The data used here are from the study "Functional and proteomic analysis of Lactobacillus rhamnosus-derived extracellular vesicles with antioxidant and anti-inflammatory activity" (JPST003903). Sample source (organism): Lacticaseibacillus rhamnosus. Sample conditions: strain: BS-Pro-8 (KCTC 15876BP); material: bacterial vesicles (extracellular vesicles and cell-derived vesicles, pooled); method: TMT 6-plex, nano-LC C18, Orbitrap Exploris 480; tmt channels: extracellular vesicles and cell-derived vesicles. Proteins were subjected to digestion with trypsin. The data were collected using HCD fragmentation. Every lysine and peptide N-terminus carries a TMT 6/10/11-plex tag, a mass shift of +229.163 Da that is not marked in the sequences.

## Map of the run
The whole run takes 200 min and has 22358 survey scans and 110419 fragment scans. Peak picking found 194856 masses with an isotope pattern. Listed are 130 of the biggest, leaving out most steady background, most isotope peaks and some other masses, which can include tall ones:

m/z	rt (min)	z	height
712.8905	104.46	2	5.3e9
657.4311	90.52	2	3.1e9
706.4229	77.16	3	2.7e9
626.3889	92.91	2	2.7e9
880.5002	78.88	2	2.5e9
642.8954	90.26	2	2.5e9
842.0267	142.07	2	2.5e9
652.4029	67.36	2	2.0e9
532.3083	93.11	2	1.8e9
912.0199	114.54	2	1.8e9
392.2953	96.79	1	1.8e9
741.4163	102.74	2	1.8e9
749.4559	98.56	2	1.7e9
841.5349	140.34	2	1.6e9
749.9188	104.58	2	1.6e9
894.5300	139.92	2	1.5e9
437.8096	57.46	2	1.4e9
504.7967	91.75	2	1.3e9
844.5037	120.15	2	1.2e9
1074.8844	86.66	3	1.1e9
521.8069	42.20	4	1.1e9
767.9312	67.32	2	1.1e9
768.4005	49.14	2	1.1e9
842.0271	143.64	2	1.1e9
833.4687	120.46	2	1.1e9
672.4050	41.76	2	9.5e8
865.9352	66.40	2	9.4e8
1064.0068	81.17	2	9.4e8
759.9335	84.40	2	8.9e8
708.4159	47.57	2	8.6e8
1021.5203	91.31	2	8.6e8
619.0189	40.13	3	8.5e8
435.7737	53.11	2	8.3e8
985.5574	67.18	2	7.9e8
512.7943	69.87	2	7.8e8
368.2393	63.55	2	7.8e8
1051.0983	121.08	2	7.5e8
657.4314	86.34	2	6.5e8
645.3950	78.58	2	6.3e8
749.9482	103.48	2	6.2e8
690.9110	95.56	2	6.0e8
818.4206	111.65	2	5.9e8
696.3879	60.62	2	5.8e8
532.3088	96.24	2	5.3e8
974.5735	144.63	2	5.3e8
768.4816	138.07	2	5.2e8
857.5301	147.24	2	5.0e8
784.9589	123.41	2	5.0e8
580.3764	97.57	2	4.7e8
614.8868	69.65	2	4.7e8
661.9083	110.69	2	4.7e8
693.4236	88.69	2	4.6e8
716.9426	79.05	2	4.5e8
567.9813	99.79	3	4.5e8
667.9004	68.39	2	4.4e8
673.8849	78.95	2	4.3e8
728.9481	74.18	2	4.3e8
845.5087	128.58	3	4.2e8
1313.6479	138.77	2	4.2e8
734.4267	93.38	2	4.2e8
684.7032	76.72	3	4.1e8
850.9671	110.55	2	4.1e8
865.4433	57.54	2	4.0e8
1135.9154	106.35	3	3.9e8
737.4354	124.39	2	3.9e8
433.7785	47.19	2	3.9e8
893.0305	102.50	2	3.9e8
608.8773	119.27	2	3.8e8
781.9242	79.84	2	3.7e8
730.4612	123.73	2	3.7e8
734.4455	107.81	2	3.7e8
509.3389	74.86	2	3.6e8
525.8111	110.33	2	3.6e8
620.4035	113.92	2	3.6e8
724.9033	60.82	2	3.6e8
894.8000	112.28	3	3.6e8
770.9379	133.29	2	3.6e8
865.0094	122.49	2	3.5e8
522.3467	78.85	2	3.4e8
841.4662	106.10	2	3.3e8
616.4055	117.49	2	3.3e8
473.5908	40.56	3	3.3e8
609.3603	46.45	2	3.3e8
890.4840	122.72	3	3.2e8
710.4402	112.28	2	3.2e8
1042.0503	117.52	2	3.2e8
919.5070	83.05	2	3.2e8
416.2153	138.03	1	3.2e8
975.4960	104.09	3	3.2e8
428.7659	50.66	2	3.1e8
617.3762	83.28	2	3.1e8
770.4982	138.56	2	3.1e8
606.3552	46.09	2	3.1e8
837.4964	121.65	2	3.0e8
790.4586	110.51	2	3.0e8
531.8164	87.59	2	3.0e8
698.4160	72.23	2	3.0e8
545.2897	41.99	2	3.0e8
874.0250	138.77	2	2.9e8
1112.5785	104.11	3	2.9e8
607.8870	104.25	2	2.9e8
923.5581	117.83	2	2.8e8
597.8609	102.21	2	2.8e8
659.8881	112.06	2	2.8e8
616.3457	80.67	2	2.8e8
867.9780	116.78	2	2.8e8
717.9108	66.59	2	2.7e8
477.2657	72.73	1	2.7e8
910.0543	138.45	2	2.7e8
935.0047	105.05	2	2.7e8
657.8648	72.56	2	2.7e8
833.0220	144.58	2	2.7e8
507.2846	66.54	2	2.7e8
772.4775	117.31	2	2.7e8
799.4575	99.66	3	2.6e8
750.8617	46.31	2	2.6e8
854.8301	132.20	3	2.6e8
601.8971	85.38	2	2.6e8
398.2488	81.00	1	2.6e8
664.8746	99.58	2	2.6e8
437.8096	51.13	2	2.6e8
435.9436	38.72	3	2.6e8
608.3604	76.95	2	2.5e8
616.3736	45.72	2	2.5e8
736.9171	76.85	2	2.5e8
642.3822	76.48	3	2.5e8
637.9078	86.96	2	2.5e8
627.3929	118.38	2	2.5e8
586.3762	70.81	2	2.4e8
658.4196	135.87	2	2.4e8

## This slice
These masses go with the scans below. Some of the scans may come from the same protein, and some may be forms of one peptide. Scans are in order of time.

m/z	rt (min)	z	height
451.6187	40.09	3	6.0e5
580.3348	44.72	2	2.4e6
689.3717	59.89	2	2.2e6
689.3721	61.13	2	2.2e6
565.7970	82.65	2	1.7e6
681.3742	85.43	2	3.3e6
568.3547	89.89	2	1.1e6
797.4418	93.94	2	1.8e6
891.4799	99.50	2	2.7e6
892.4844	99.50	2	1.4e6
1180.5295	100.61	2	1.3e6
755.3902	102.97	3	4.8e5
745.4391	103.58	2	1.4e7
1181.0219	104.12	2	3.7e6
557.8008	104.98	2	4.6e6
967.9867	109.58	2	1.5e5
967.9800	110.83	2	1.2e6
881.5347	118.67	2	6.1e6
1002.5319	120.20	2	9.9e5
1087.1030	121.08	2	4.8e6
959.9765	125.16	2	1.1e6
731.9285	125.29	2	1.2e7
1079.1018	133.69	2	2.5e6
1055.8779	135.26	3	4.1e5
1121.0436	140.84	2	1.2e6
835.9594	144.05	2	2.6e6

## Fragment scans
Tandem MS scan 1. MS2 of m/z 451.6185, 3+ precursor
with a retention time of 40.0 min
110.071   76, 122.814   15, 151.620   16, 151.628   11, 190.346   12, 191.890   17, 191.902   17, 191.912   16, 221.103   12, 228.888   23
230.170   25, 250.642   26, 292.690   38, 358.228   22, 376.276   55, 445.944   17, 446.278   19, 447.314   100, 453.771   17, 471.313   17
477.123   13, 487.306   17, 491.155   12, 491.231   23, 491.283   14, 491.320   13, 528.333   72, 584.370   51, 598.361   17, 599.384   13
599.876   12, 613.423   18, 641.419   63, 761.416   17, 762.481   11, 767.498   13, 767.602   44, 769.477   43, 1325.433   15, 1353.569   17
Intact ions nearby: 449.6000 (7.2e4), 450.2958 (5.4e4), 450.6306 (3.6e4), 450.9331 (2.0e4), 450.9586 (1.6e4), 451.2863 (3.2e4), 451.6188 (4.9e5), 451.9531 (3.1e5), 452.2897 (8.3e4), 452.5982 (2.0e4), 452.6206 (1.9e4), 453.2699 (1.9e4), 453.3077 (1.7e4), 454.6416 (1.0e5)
ID: QIGIQHAK (near certain)
From: Glycosyl transferase family 2 (BWR10_05110, A0AAX0K4Q8)
Assignments: [(110.071, "imm H"), (230.170, "whole tag"), (292.690, "y3^2"), (358.228, "b1"), (376.276, "y1"), (445.944, "p-17^3"), (446.278, "p-17^3 M+1"), (447.314, "y2"), (453.771, "b6^2"), (471.313, "b2"), (528.333, "b3"), (584.370, "y3"), (613.423, "a4"), (641.419, "b4"), (769.477, "b5")]

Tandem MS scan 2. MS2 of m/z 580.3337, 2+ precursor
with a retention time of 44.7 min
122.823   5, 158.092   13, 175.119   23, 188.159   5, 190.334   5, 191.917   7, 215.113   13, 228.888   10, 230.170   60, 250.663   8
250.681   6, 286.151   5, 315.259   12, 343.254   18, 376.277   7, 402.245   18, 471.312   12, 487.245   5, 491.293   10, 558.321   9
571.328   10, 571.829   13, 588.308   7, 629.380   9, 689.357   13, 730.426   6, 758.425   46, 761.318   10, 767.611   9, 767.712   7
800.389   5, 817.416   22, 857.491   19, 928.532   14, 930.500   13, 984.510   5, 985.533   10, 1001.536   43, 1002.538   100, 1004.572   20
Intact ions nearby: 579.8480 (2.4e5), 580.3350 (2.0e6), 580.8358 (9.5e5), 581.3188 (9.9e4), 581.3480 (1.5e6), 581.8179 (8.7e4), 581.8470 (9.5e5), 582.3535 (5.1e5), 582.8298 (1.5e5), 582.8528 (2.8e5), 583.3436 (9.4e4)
ID: LQTGEVAGR (near certain)
From: Phosphoribosylformylglycinamidine synthase subunit PurL (purL, A0A7X2M2Q8)
Assignments: [(158.092, "y1-17"), (175.119, "y1"), (215.113, "y2-17"), (230.170, "whole tag"), (286.151, "y3-17"), (315.259, "a1"), (343.254, "b1"), (402.245, "y4"), (471.312, "b2"), (571.328, "p-18^2"), (571.829, "p-18^2 M+1"), (588.308, "y6"), (629.380, "b4"), (689.357, "y7"), (730.426, "a5"), (758.425, "b5"), (800.389, "y8-17"), (817.416, "y8"), (857.491, "b6"), (928.532, "b7")]

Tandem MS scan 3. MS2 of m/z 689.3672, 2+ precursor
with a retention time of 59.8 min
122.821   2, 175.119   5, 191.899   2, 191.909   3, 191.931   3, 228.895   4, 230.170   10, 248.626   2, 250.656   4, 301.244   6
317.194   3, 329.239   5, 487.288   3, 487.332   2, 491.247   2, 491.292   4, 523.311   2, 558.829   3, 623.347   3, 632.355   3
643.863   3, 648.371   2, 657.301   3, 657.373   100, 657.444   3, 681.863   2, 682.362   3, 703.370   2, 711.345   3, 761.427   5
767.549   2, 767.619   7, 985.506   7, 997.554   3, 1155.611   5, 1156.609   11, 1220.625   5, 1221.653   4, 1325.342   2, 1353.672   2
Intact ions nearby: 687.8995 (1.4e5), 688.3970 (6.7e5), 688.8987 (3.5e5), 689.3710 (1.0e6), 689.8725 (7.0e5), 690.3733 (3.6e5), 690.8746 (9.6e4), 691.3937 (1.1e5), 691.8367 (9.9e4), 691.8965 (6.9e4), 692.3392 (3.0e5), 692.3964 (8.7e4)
ID: VGAAM[Oxidation]SVAEAAR (very likely)
From: Phosphoribosylformylglycinamidine synthase subunit PurL (purL, A0A7X2M2Q8)
Assignments: [(175.119, "y1"), (230.170, "whole tag"), (301.244, "a1"), (317.194, "y3"), (329.239, "b1"), (657.373, "p-64^2"), (703.370, "y7"), (985.506, "y11-64"), (997.554, "b9-64")]

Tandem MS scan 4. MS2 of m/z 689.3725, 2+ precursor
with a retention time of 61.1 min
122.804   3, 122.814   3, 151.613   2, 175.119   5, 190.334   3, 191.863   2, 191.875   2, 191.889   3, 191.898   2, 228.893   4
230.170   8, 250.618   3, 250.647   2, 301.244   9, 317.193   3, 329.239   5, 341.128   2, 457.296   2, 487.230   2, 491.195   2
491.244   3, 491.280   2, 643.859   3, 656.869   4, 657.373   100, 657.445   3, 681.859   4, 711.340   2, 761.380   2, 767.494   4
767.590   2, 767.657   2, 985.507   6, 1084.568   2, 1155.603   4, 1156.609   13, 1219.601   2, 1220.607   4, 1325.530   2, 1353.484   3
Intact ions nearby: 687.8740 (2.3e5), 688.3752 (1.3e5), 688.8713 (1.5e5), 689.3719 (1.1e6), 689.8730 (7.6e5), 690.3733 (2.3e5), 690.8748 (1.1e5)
Same precursor as scan 3. Recurring here: scan 3's b1, y1 and y3.
ID: VGAAM[Oxidation]SVAEAAR (very likely)
From: Phosphoribosylformylglycinamidine synthase subunit PurL (purL, A0A7X2M2Q8)
Assignments: [(175.119, "y1"), (230.170, "whole tag"), (301.244, "a1"), (317.193, "y3"), (329.239, "b1"), (457.296, "b3"), (657.373, "p-64^2"), (985.507, "y11-64")]

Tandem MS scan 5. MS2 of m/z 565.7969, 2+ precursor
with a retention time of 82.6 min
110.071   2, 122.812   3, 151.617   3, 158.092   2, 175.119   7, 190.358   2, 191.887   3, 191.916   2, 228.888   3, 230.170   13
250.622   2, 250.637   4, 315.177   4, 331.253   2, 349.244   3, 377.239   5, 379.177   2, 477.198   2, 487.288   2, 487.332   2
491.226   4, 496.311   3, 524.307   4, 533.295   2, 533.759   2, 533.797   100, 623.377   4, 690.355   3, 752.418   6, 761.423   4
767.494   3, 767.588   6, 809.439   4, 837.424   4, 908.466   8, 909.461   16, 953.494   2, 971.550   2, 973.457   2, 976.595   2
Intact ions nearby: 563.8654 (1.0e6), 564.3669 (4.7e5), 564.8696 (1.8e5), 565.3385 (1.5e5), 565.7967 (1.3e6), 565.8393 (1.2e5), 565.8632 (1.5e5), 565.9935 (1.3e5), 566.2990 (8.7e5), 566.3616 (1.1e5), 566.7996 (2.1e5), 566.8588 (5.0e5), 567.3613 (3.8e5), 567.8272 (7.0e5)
ID: FFVEGM[Oxidation]R (near certain)
From: Phosphatidylglycerol--prolipoprotein diacylglyceryl transferase (lgt, A0AAC9LXD6)
Assignments: [(158.092, "y1-17"), (175.119, "y1"), (230.170, "whole tag"), (315.177, "y3-64"), (349.244, "a1"), (377.239, "b1"), (379.177, "y3"), (496.311, "a2"), (524.307, "b2"), (533.797, "p-64^2"), (623.377, "b3"), (690.355, "y6-64"), (752.418, "b4"), (809.439, "b5")]

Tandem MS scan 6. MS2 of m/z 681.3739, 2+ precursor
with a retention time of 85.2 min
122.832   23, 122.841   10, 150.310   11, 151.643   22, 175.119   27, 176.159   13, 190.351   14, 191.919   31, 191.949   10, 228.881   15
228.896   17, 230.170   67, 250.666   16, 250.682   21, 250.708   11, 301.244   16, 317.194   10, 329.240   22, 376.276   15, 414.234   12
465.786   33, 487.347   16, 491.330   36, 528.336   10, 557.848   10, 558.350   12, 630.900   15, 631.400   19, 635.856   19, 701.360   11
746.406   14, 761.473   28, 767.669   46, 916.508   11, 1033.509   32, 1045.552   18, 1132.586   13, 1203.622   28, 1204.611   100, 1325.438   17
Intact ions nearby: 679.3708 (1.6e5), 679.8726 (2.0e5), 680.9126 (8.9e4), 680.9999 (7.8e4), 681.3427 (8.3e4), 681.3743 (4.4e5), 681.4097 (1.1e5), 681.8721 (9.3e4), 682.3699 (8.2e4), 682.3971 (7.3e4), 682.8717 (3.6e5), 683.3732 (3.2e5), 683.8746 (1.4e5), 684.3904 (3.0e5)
Compared with scan 3, the neutral mass is about 15.99 Da lighter. Shared peaks include scan 3's b1, y1 and y3.
ID: VGAAMSVAEAAR (near certain)
From: Phosphoribosylformylglycinamidine synthase subunit PurL (purL, A0A7X2M2Q8)
Assignments: [(175.119, "y1"), (230.170, "whole tag"), (301.244, "a1"), (317.194, "y3"), (329.240, "b1"), (528.336, "b4"), (746.406, "b6"), (916.508, "b8"), (1033.509, "y11"), (1045.552, "b9")]

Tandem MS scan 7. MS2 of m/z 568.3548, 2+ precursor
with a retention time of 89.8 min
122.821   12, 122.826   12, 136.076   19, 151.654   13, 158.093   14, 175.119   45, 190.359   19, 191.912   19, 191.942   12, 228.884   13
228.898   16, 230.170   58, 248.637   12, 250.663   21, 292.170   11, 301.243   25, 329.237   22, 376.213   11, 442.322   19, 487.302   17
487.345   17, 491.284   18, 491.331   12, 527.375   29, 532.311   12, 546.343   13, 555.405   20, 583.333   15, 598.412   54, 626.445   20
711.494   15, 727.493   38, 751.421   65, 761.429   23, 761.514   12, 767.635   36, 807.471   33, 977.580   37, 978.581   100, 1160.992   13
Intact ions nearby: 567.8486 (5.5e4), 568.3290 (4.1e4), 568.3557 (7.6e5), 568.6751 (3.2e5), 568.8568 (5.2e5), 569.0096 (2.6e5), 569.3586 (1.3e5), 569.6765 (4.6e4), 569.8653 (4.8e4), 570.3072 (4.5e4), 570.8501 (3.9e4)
ID: VILATYAR (near certain)
From: Glycosyl transferase family 2 (BWR10_05110, A0AAX0K4Q8)
Assignments: [(136.076, "imm Y"), (158.093, "y1-17"), (175.119, "y1"), (230.170, "whole tag"), (301.243, "a1"), (329.237, "b1"), (442.322, "b2"), (555.405, "b3"), (626.445, "b4"), (727.493, "b5"), (807.471, "y7")]
Further peaks fit a co-eluting peptide: ILAAINQPAHASIR/3 at m/z 568.68, with b3 527.375, y5 583.333, b4 598.412, b5 711.494, y7 751.421

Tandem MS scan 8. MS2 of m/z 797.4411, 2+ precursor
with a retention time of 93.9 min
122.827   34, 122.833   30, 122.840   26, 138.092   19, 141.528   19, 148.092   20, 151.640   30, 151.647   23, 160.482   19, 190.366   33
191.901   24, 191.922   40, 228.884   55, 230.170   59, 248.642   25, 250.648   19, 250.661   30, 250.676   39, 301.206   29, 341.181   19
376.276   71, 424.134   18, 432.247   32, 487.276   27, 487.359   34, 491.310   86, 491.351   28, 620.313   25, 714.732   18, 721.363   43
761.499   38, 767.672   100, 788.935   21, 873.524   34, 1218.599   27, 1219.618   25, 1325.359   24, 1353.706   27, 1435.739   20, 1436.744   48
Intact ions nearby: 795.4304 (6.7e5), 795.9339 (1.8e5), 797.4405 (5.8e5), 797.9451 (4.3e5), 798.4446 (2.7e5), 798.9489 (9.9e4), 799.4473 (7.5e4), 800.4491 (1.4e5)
ID: AMMGTPTIADK (very likely)
From: Phosphoribosylformylglycinamidine synthase subunit PurL (purL, A0A7X2M2Q8)
Assignments: [(230.170, "whole tag"), (301.206, "b1"), (376.276, "y1"), (432.247, "b2"), (491.310, "y2"), (620.313, "b4"), (721.363, "b5"), (788.935, "p-17^2"), (873.524, "y6"), (1218.599, "b10")]

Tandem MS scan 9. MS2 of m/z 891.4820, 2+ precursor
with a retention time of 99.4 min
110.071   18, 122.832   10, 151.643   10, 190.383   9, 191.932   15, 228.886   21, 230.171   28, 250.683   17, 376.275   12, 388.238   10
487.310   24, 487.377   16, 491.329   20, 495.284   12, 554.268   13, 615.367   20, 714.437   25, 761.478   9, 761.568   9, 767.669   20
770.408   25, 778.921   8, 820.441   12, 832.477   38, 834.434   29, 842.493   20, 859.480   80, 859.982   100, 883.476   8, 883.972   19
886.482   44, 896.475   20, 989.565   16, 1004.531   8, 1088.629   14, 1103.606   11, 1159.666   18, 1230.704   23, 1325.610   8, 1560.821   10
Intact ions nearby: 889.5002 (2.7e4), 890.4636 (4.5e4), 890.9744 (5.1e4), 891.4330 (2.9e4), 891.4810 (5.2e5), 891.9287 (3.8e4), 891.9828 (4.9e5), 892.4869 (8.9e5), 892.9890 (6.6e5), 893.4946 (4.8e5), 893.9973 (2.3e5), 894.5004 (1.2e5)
ID: SAVQVGDPFM[Oxidation]EK (near certain)
From: Phosphoribosylformylglycinamidine synthase subunit PurL (purL, A0A7X2M2Q8)
Assignments: [(230.171, "whole tag"), (376.275, "y1"), (388.238, "b2"), (487.310, "b3"), (615.367, "b4"), (714.437, "b5"), (832.477, "y5-64"), (859.480, "p-64^2"), (859.982, "p-64^2 M+1"), (886.482, "b7"), (896.475, "y5"), (1004.531, "y7-64")]

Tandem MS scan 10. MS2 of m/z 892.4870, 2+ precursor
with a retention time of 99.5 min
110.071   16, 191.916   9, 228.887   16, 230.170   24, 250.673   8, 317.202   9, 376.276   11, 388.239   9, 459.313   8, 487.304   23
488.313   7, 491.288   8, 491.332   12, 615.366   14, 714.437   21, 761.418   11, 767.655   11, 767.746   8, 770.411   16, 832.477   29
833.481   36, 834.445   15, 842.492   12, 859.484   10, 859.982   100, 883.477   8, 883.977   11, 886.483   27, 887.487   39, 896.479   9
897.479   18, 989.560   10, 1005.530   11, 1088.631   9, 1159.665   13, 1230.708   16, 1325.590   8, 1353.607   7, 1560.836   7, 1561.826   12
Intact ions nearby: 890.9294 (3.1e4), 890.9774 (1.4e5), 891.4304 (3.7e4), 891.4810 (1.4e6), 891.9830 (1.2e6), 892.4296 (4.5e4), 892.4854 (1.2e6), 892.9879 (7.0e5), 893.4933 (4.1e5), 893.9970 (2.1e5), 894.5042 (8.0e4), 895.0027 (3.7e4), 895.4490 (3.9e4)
ID: SAVQVGDPFM[Oxidation]EK with an M+2 precursor (near certain)
From: Phosphoribosylformylglycinamidine synthase subunit PurL (purL, A0A7X2M2Q8)
Assignments: [(230.170, "whole tag"), (317.202, "b1"), (376.276, "y1"), (388.239, "b2"), (459.313, "a3"), (487.304, "b3"), (615.366, "b4"), (714.437, "b5"), (832.477, "y5-64"), (833.481, "y5-64 M+1"), (859.484, "p-64^2"), (859.982, "p-64^2 M+1"), (886.483, "b7"), (887.487, "b7 M+1"), (896.479, "y5"), (897.479, "y5 M+1")]

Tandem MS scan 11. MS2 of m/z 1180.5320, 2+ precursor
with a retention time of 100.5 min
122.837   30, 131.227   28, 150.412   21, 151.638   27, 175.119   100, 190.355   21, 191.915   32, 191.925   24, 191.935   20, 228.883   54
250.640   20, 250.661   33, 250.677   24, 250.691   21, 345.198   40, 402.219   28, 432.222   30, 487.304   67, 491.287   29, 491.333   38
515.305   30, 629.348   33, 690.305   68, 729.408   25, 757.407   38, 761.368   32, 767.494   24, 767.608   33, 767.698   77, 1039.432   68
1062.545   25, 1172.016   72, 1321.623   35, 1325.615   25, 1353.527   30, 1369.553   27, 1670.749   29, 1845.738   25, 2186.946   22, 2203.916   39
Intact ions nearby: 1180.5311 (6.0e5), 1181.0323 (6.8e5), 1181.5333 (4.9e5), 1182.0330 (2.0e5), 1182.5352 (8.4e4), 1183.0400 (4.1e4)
ID: DGINGASFASGDFSDEEAADR (near certain)
From: Phosphoribosylformylglycinamidine synthase subunit PurL (purL, A0A7X2M2Q8)
Assignments: [(175.119, "y1"), (345.198, "b1"), (402.219, "b2"), (432.222, "y4"), (487.304, "a3"), (515.305, "b3"), (629.348, "b4"), (690.305, "y6"), (729.408, "a6"), (757.407, "b6"), (1039.432, "y9"), (1062.545, "b9"), (1172.016, "p-17^2"), (1321.623, "b12"), (1369.553, "y13"), (1670.749, "b15"), (1845.738, "y18")]

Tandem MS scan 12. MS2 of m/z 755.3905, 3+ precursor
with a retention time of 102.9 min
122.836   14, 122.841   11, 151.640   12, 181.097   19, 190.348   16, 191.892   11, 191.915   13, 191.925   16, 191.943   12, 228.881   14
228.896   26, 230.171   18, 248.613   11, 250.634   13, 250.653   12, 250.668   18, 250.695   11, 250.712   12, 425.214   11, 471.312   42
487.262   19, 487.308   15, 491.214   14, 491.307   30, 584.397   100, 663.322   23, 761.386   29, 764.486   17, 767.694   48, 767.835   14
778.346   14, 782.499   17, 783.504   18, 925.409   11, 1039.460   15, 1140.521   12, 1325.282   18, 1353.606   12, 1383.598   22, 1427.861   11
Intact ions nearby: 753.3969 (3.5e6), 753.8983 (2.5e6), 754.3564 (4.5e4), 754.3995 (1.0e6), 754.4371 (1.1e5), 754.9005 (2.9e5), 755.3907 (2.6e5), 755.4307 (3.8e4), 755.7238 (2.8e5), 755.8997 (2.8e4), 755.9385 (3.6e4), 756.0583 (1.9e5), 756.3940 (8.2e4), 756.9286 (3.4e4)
ID: AIGIPTVGGETNFDHTYSR (near certain)
From: Phosphoribosylformylglycinamidine synthase subunit PurL (purL, A0A7X2M2Q8)
Assignments: [(230.171, "whole tag"), (425.214, "y3"), (471.312, "b3"), (584.397, "b4"), (663.322, "y5"), (764.486, "b6-18"), (778.346, "y6"), (782.499, "b6"), (925.409, "y7"), (1039.460, "y8"), (1140.521, "y9"), (1383.598, "y12")]

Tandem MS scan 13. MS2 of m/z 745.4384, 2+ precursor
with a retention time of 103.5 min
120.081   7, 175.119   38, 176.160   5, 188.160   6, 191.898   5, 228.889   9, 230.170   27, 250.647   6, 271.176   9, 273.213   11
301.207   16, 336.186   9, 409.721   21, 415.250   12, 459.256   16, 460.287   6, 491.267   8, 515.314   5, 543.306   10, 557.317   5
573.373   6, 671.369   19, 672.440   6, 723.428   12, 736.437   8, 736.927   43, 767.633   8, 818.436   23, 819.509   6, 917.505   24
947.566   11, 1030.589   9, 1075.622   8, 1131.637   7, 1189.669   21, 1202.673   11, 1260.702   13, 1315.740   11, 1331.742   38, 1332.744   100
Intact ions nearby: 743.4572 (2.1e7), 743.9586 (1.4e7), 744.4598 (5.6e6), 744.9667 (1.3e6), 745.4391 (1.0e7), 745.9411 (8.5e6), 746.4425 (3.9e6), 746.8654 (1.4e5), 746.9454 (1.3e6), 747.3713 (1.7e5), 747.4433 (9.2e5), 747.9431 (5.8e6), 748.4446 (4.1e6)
ID: ANQQFVLTAIR (near certain)
From: Phosphoribosylformylglycinamidine synthase subunit PurL (purL, A0A7X2M2Q8)
Assignments: [(120.081, "imm F"), (175.119, "y1"), (230.170, "whole tag"), (271.176, "y2-17"), (273.213, "a1"), (301.207, "b1"), (415.250, "b2"), (460.287, "y4"), (515.314, "a3"), (543.306, "b3"), (573.373, "y5"), (671.369, "b4"), (672.440, "y6"), (736.437, "p-18^2"), (736.927, "p-17^2"), (818.436, "b5"), (819.509, "y7"), (917.505, "b6"), (947.566, "y8"), (1030.589, "b7"), (1075.622, "y9"), (1131.637, "b8"), (1189.669, "y10"), (1202.673, "b9")]

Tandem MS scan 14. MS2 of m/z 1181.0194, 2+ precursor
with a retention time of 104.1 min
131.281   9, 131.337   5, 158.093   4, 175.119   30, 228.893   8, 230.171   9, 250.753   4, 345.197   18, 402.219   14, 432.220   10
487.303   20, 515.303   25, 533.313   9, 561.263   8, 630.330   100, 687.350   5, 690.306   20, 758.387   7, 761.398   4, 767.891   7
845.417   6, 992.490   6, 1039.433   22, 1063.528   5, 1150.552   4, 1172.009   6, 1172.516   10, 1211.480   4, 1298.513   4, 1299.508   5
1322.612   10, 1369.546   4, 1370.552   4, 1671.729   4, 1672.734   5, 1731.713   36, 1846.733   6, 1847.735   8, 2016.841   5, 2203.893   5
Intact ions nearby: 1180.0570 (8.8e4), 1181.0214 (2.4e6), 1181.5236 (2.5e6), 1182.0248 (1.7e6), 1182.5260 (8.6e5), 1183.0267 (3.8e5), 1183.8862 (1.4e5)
Relative to scan 11, this peptide measures about 0.97 Da heavier. Recurring here: that scan's b1, b2, b3, y1, y4, y6, y9 and y13. Moved by the same mass: that scan's b4 to 630.330, b6 to 758.387, b9 to 1063.528, b12 to 1322.612, b15 to 1671.729.
ID: DGIN[Deamidated]GASFASGDFSDEEAADR (near certain)
From: Phosphoribosylformylglycinamidine synthase subunit PurL (purL, A0A7X2M2Q8)
Assignments: [(158.093, "y1-17"), (175.119, "y1"), (230.171, "whole tag"), (345.197, "b1"), (402.219, "b2"), (432.220, "y4"), (487.303, "a3"), (515.303, "b3"), (561.263, "y5"), (630.330, "b4"), (687.350, "b5"), (690.306, "y6"), (758.387, "b6"), (845.417, "b7"), (992.490, "b8"), (1039.433, "y9"), (1063.528, "b9"), (1150.552, "b10"), (1172.009, "p-18^2"), (1172.516, "p-17^2"), (1211.480, "y11"), (1298.513, "y12"), (1299.508, "y12 M+1"), (1322.612, "b12"), (1369.546, "y13"), (1370.552, "y13 M+1"), (1671.729, "b15"), (1672.734, "b15 M+1"), (1731.713, "y17"), (1846.733, "y18"), (1847.735, "y18 M+1"), (2016.841, "y20")]

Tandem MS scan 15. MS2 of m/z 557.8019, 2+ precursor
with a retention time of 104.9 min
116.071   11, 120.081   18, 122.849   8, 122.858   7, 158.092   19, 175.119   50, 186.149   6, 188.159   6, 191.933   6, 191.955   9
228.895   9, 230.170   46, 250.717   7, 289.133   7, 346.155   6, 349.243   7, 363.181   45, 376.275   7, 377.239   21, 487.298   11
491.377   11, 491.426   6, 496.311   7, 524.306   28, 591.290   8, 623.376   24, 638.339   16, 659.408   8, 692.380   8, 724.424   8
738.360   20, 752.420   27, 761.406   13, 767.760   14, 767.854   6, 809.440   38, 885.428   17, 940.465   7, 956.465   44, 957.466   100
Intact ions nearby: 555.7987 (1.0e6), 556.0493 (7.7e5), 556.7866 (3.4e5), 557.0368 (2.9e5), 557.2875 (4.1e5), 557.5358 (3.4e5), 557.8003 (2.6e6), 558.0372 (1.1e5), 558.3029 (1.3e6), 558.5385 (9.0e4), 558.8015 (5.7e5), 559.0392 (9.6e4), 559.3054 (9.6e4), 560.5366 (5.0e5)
Against scan 5, the neutral mass is about 15.99 Da lighter. Recurring here: scan 5's b1, b2, b3, b4, b5 and y1. Moved by the same mass: scan 5's y3 to 363.181.
ID: FFVEGMR (near certain)
From: Phosphatidylglycerol--prolipoprotein diacylglyceryl transferase (lgt, A0AAC9LXD6)
Assignments: [(120.081, "imm F"), (158.092, "y1-17"), (175.119, "y1"), (230.170, "whole tag"), (289.133, "y2-17"), (346.155, "y3-17"), (349.243, "a1"), (363.181, "y3"), (377.239, "b1"), (496.311, "a2"), (524.306, "b2"), (591.290, "y5"), (623.376, "b3"), (724.424, "a4"), (738.360, "y6"), (752.420, "b4"), (809.440, "b5")]

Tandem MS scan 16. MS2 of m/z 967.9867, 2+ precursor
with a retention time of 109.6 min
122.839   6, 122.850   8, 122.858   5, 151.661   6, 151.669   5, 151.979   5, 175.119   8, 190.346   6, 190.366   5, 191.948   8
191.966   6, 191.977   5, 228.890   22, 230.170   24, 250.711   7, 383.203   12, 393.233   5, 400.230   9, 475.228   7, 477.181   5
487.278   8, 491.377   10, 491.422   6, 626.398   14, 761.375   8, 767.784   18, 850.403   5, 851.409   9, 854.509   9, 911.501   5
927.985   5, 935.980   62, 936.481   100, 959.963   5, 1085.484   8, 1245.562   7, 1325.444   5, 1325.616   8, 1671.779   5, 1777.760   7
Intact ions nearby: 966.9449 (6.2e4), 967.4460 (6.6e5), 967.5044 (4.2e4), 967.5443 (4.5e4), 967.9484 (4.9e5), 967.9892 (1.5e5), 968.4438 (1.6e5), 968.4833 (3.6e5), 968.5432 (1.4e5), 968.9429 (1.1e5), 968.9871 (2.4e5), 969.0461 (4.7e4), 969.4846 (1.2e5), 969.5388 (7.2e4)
ID: ANSGM[Oxidation]EMDLDLIPQR (toss-up) / ANSGMEM[Oxidation]DLDLIPQR (toss-up)
Localization is not certain.
From: Phosphoribosylformylglycinamidine synthase subunit PurL (purL, A0A7X2M2Q8)
Assignments (first sequence): [(175.119, "y1"), (230.170, "whole tag"), (383.203, "y3-17"), (400.230, "y3"), (626.398, "y5"), (854.509, "y7"), (935.980, "p-64^2"), (936.481, "p-64^2 M+1"), (1245.562, "b10-64")]

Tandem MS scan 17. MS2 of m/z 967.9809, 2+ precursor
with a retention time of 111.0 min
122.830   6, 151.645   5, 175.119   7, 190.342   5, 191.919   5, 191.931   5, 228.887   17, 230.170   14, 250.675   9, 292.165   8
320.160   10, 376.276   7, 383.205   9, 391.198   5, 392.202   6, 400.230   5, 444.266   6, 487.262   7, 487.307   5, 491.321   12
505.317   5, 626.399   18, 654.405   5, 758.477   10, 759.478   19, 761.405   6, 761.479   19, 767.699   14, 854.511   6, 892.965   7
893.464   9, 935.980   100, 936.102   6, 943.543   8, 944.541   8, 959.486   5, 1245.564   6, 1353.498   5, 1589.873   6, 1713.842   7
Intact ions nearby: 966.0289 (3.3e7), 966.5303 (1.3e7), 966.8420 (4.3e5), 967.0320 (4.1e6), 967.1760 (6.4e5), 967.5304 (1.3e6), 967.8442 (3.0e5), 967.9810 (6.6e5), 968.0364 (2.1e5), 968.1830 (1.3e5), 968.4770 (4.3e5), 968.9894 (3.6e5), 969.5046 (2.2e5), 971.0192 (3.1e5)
ID: ANSGM[Oxidation]EMDLDLIPQR (toss-up) / ANSGMEM[Oxidation]DLDLIPQR (long shot)
Localization is not certain.
From: Phosphoribosylformylglycinamidine synthase subunit PurL (purL, A0A7X2M2Q8)
Assignments (first sequence): [(175.119, "y1"), (230.170, "whole tag"), (383.205, "y3-17"), (400.230, "y3"), (626.399, "y5"), (854.511, "y7"), (935.980, "p-64^2"), (1245.564, "b10-64")]

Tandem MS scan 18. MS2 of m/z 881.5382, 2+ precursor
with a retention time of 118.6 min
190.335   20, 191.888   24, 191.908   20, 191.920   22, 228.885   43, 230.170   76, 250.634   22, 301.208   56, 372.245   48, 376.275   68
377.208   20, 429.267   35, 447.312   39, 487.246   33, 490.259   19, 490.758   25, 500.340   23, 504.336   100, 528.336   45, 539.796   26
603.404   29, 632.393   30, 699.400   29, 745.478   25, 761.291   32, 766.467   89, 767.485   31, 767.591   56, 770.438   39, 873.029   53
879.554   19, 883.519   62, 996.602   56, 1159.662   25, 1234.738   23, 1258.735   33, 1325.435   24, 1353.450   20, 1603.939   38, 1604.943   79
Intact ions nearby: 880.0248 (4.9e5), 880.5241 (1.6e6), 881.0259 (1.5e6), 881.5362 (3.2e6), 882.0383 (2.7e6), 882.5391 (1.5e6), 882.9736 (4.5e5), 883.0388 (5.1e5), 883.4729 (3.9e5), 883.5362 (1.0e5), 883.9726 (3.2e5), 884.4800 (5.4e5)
ID: AAGVGNALIYVGAK (near certain)
From: Phosphoribosylformylglycinamidine synthase subunit PurL (purL, A0A7X2M2Q8)
Assignments: [(230.170, "whole tag"), (301.208, "b1"), (372.245, "b2"), (376.275, "y1"), (429.267, "b3"), (447.312, "y2"), (500.340, "a4"), (504.336, "y3"), (528.336, "b4"), (603.404, "y4"), (699.400, "b6"), (766.467, "y5"), (770.438, "b7"), (873.029, "p-17^2"), (879.554, "y6"), (883.519, "b8"), (996.602, "b9"), (1159.662, "b10"), (1234.738, "y10"), (1258.735, "b11")]

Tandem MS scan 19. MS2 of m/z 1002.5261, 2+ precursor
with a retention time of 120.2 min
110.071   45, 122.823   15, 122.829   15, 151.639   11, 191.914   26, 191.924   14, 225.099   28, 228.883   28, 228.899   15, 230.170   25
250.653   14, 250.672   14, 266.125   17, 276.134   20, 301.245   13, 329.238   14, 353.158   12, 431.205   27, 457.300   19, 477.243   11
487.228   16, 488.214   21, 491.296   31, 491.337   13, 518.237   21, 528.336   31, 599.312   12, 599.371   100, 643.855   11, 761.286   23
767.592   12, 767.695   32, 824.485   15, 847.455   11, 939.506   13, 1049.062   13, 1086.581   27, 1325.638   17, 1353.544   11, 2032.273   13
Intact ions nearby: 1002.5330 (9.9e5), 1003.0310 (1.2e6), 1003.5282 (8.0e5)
ID: VQAAPQFDVTTVSHQF (near certain)
From: Phosphoribosylformylglycinamidine synthase subunit PurL (purL, A0A7X2M2Q8)
Assignments: [(110.071, "imm H"), (230.170, "whole tag"), (276.134, "y2-18"), (301.245, "a1"), (329.238, "b1"), (353.158, "internal SHQ"), (431.205, "y3"), (457.300, "b2"), (488.214, "internal PQFD"), (518.237, "y4"), (528.336, "b3"), (599.371, "b4"), (824.485, "b6"), (1086.581, "b8")]

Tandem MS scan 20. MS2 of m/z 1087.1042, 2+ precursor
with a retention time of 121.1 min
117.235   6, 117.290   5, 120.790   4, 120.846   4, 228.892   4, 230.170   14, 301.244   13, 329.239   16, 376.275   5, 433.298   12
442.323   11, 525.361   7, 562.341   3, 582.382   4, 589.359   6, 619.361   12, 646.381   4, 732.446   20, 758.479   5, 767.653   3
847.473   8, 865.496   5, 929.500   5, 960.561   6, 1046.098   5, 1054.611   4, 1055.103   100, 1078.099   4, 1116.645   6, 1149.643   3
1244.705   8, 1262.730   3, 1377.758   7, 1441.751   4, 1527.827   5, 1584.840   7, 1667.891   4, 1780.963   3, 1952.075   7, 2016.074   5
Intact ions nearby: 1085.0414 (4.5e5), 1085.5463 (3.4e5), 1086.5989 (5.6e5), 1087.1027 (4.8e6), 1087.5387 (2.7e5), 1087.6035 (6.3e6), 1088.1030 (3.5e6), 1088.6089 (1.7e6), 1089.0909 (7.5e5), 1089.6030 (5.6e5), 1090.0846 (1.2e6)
ID: VLM[Oxidation]GPGEGAGVIDIGEGK (near certain)
From: Phosphoribosylformylglycinamidine synthase subunit PurL (purL, A0A7X2M2Q8)
Assignments: [(230.170, "whole tag"), (301.244, "a1"), (329.239, "b1"), (376.275, "y1"), (433.298, "y2"), (442.323, "b2"), (525.361, "b3-64"), (562.341, "y3"), (582.382, "b4-64"), (589.359, "b3"), (619.361, "y4"), (646.381, "b4"), (732.446, "y5"), (847.473, "y6"), (865.496, "b7-64"), (929.500, "b7"), (960.561, "y7"), (1055.103, "p-64^2"), (1078.099, "p-18^2"), (1116.645, "y9"), (1149.643, "b11-64"), (1244.705, "y11"), (1262.730, "b12-64"), (1377.758, "b13-64"), (1441.751, "b13"), (1527.827, "y14"), (1584.840, "y15"), (1667.891, "y16-64"), (1780.963, "y17-64")]

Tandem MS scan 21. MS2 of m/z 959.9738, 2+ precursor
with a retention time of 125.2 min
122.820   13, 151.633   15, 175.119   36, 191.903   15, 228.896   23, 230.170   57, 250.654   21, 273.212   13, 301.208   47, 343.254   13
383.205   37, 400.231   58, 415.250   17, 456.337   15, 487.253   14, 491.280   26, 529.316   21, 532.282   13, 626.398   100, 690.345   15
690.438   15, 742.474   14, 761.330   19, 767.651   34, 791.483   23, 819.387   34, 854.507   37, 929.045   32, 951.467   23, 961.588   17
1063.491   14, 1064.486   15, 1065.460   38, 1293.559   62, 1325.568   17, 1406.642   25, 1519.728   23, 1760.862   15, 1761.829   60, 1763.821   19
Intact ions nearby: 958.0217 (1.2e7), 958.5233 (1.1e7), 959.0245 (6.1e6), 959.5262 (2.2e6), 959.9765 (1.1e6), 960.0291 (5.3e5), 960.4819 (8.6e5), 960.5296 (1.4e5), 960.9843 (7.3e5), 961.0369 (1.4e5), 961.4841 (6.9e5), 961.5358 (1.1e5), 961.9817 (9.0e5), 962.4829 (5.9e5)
ID: ANSGMEMDLDLIPQR (very likely)
From: Phosphoribosylformylglycinamidine synthase subunit PurL (purL, A0A7X2M2Q8)
Assignments: [(175.119, "y1"), (230.170, "whole tag"), (273.212, "a1"), (301.208, "b1"), (383.205, "y3-17"), (400.231, "y3"), (415.250, "b2"), (626.398, "y5"), (690.345, "b5"), (819.387, "b6"), (854.507, "y7"), (951.467, "p-17^2"), (1065.460, "b8"), (1293.559, "b10"), (1406.642, "b11"), (1519.728, "b12")]

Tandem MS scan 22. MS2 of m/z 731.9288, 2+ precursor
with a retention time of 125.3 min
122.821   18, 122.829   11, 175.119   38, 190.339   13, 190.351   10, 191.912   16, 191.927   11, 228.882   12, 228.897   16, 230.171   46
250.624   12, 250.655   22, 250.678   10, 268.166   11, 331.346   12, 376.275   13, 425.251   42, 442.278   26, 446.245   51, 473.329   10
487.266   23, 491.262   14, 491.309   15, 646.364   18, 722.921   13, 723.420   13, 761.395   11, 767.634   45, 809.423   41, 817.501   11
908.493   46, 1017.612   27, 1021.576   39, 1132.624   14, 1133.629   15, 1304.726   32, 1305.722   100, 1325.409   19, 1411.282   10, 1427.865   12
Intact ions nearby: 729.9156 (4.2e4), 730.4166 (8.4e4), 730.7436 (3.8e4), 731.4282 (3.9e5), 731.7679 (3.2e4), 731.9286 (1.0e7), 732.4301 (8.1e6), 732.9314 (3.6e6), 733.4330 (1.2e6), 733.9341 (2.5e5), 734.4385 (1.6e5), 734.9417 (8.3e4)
ID: TDSLYVIPGLR (near certain)
From: Phosphatidylglycerol--prolipoprotein diacylglyceryl transferase (lgt, A0AAC9LXD6)
Assignments: [(175.119, "y1"), (230.171, "whole tag"), (268.166, "internal IPG"), (425.251, "y4-17"), (442.278, "y4"), (446.245, "b2"), (646.364, "b4"), (722.921, "p-18^2"), (723.420, "p-17^2"), (809.423, "b5"), (817.501, "y7"), (908.493, "b6"), (1017.612, "y9"), (1021.576, "b7"), (1132.624, "y10"), (1133.629, "y10 M+1")]

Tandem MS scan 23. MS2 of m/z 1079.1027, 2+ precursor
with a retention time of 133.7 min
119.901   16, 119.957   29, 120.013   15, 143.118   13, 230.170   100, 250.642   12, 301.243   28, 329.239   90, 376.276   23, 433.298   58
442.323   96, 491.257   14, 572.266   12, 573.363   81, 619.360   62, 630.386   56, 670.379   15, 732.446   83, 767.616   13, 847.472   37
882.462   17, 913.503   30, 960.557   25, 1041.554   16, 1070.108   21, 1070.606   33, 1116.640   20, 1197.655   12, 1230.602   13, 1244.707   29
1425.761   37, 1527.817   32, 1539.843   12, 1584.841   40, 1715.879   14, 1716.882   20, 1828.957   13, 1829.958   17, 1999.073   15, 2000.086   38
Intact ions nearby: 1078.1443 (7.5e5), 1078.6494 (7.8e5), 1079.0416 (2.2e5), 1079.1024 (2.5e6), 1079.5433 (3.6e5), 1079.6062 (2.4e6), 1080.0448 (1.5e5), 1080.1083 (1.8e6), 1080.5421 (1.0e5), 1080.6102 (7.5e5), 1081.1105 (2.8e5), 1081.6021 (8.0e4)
Relative to scan 20, this peptide measures about 16.00 Da lighter. Shared peaks include that scan's y4, y5, y6, y7, y9, y11, y14 and y15. Moved by the same mass: that scan's b3 to 573.363, b4 to 630.386, b7 to 913.503, b13 to 1425.761.
ID: VLMGPGEGAGVIDIGEGK (near certain)
From: Phosphoribosylformylglycinamidine synthase subunit PurL (purL, A0A7X2M2Q8)
Assignments: [(230.170, "whole tag"), (301.243, "a1"), (329.239, "b1"), (376.276, "y1"), (433.298, "y2"), (442.323, "b2"), (573.363, "b3"), (619.360, "y4"), (630.386, "b4"), (732.446, "y5"), (847.472, "y6"), (913.503, "b7"), (960.557, "y7"), (1041.554, "b9"), (1070.108, "p-18^2"), (1070.606, "p-18^2 M+1"), (1116.640, "y9"), (1197.655, "b11"), (1244.707, "y11"), (1425.761, "b13"), (1527.817, "y14"), (1584.841, "y15"), (1715.879, "y16"), (1716.882, "y16 M+1"), (1828.957, "y17"), (1829.958, "y17 M+1")]

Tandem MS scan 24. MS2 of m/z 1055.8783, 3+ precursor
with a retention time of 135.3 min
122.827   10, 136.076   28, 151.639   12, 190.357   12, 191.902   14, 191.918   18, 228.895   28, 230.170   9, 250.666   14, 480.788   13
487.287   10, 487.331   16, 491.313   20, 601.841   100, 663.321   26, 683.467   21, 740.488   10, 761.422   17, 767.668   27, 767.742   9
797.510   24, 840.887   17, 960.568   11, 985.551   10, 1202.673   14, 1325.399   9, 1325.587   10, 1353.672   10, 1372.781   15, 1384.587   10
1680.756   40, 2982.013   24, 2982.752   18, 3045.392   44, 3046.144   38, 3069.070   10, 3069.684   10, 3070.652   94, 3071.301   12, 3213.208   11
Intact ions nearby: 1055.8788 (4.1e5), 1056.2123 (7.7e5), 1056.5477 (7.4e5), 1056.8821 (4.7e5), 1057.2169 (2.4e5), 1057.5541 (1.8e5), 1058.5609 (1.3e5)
ID: IVAGIGGYGNAIGIPTVGGETNFDHTYSR (very likely)
From: Phosphoribosylformylglycinamidine synthase subunit PurL (purL, A0A7X2M2Q8)
Assignments: [(136.076, "imm Y"), (230.170, "whole tag"), (663.321, "y5"), (683.467, "b5"), (740.488, "b6"), (797.510, "b7"), (840.887, "y15^2"), (960.568, "b8"), (1202.673, "b11"), (1372.781, "b13"), (1680.756, "y15")]

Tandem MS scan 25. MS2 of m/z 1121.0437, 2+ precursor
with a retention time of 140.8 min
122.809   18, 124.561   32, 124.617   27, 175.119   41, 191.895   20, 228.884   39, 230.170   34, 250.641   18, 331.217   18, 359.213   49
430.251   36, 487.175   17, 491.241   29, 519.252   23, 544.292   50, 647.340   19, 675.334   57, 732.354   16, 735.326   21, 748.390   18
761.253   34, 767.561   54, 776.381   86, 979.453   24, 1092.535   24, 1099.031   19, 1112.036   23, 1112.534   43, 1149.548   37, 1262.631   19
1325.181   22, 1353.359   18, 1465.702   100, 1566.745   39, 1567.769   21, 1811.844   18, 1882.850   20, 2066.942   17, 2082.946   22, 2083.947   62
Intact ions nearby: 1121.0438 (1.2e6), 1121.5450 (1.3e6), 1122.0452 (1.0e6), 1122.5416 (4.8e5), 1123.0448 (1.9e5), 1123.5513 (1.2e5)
ID: EANMTPFEIMLSESQER (near certain)
From: Phosphoribosylformylglycinamidine synthase subunit PurL (purL, A0A7X2M2Q8)
Assignments: [(175.119, "y1"), (230.170, "whole tag"), (331.217, "a1"), (359.213, "b1"), (430.251, "b2"), (519.252, "y4"), (544.292, "b3"), (647.340, "a4"), (675.334, "b4"), (735.326, "y6"), (748.390, "a5"), (776.381, "b5"), (979.453, "y8"), (1092.535, "y9"), (1112.036, "p-18^2"), (1112.534, "p-17^2"), (1149.548, "b8"), (1262.631, "b9"), (1465.702, "y12"), (1566.745, "y13"), (1811.844, "y15")]

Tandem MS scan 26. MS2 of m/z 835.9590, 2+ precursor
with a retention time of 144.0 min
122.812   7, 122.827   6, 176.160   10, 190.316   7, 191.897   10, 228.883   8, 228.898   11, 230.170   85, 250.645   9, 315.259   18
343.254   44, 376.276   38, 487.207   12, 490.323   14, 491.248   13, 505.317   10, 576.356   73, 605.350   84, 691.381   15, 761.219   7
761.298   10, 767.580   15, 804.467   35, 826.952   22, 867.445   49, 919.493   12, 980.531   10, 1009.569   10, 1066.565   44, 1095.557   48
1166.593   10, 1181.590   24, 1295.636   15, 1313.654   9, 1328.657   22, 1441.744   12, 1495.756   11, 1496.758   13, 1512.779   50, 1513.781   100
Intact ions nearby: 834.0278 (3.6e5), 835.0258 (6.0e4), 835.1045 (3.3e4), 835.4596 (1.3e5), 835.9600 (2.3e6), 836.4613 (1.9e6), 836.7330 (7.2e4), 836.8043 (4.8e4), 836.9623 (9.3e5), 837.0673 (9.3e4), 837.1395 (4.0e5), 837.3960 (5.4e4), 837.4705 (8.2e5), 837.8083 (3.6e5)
ID: LFDFDLDAEK (near certain)
From: Phosphoribosylformylglycinamidine synthase subunit PurL (purL, A0A7X2M2Q8)
Assignments: [(230.170, "whole tag"), (315.259, "a1"), (343.254, "b1"), (376.276, "y1"), (490.323, "b2"), (505.317, "y2"), (576.356, "y3"), (605.350, "b3"), (691.381, "y4"), (804.467, "y5"), (826.952, "p-18^2"), (867.445, "b5"), (919.493, "y6"), (980.531, "b6"), (1066.565, "y7"), (1095.557, "b7"), (1166.593, "b8"), (1181.590, "y8"), (1295.636, "b9"), (1328.657, "y9")]

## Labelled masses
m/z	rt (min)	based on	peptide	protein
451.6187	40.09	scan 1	QIGIQHAK	Glycosyl transferase family 2 (A0AAX0K4Q8)
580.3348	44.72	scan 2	LQTGEVAGR	purL
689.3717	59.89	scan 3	VGAAM[Oxidation]SVAEAAR	purL
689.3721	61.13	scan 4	VGAAM[Oxidation]SVAEAAR	purL
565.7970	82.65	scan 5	FFVEGM[Oxidation]R	lgt
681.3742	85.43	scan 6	VGAAMSVAEAAR	purL
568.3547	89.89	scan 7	VILATYAR	Glycosyl transferase family 2 (A0AAX0K4Q8)
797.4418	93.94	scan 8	AMMGTPTIADK	purL
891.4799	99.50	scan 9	SAVQVGDPFM[Oxidation]EK	purL
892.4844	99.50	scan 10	SAVQVGDPFM[Oxidation]EK with an M+2 precursor	purL
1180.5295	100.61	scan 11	DGINGASFASGDFSDEEAADR	purL
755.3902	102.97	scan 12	AIGIPTVGGETNFDHTYSR	purL
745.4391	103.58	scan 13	ANQQFVLTAIR	purL
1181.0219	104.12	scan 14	DGIN[Deamidated]GASFASGDFSDEEAADR	purL
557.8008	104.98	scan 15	FFVEGMR	lgt
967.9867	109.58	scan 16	ANSGM[Oxidation]EMDLDLIPQR (site uncertain)	purL
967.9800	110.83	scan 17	ANSGM[Oxidation]EMDLDLIPQR (site uncertain)	purL
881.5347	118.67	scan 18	AAGVGNALIYVGAK	purL
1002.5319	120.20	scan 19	VQAAPQFDVTTVSHQF	purL
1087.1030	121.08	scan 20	VLM[Oxidation]GPGEGAGVIDIGEGK	purL
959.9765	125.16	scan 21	ANSGMEMDLDLIPQR	purL
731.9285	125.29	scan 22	TDSLYVIPGLR	lgt
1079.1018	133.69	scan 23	VLMGPGEGAGVIDIGEGK	purL
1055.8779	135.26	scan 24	IVAGIGGYGNAIGIPTVGGETNFDHTYSR	purL
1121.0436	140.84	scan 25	EANMTPFEIMLSESQER	purL
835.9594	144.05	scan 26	LFDFDLDAEK	purL

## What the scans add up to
- Scans 1 and 7: 2 peptides of Glycosyl transferase family 2 (BWR10_05110, A0AAX0K4Q8). These scans cover residues 51-58 and 78-85 of its 348 residues.
- Scans 2, 3, 4, 6, 8, 9, 10, 11, 12, 13, 14, 16, 17, 18, 19, 20, 21, 23, 24, 25 and 26: 14 peptides of Phosphoribosylformylglycinamidine synthase subunit PurL (purL, A0A7X2M2Q8). These scans cover residues 73-90, 153-181, 203-216, 220-252, 291-322, 412-422, 474-485, 597-626 and 700-715 of its 738 residues.
- Scans 5, 15 and 22: 2 peptides of Phosphatidylglycerol--prolipoprotein diacylglyceryl transferase (lgt, A0AAC9LXD6). These scans cover residues 219-236 of its 275 residues.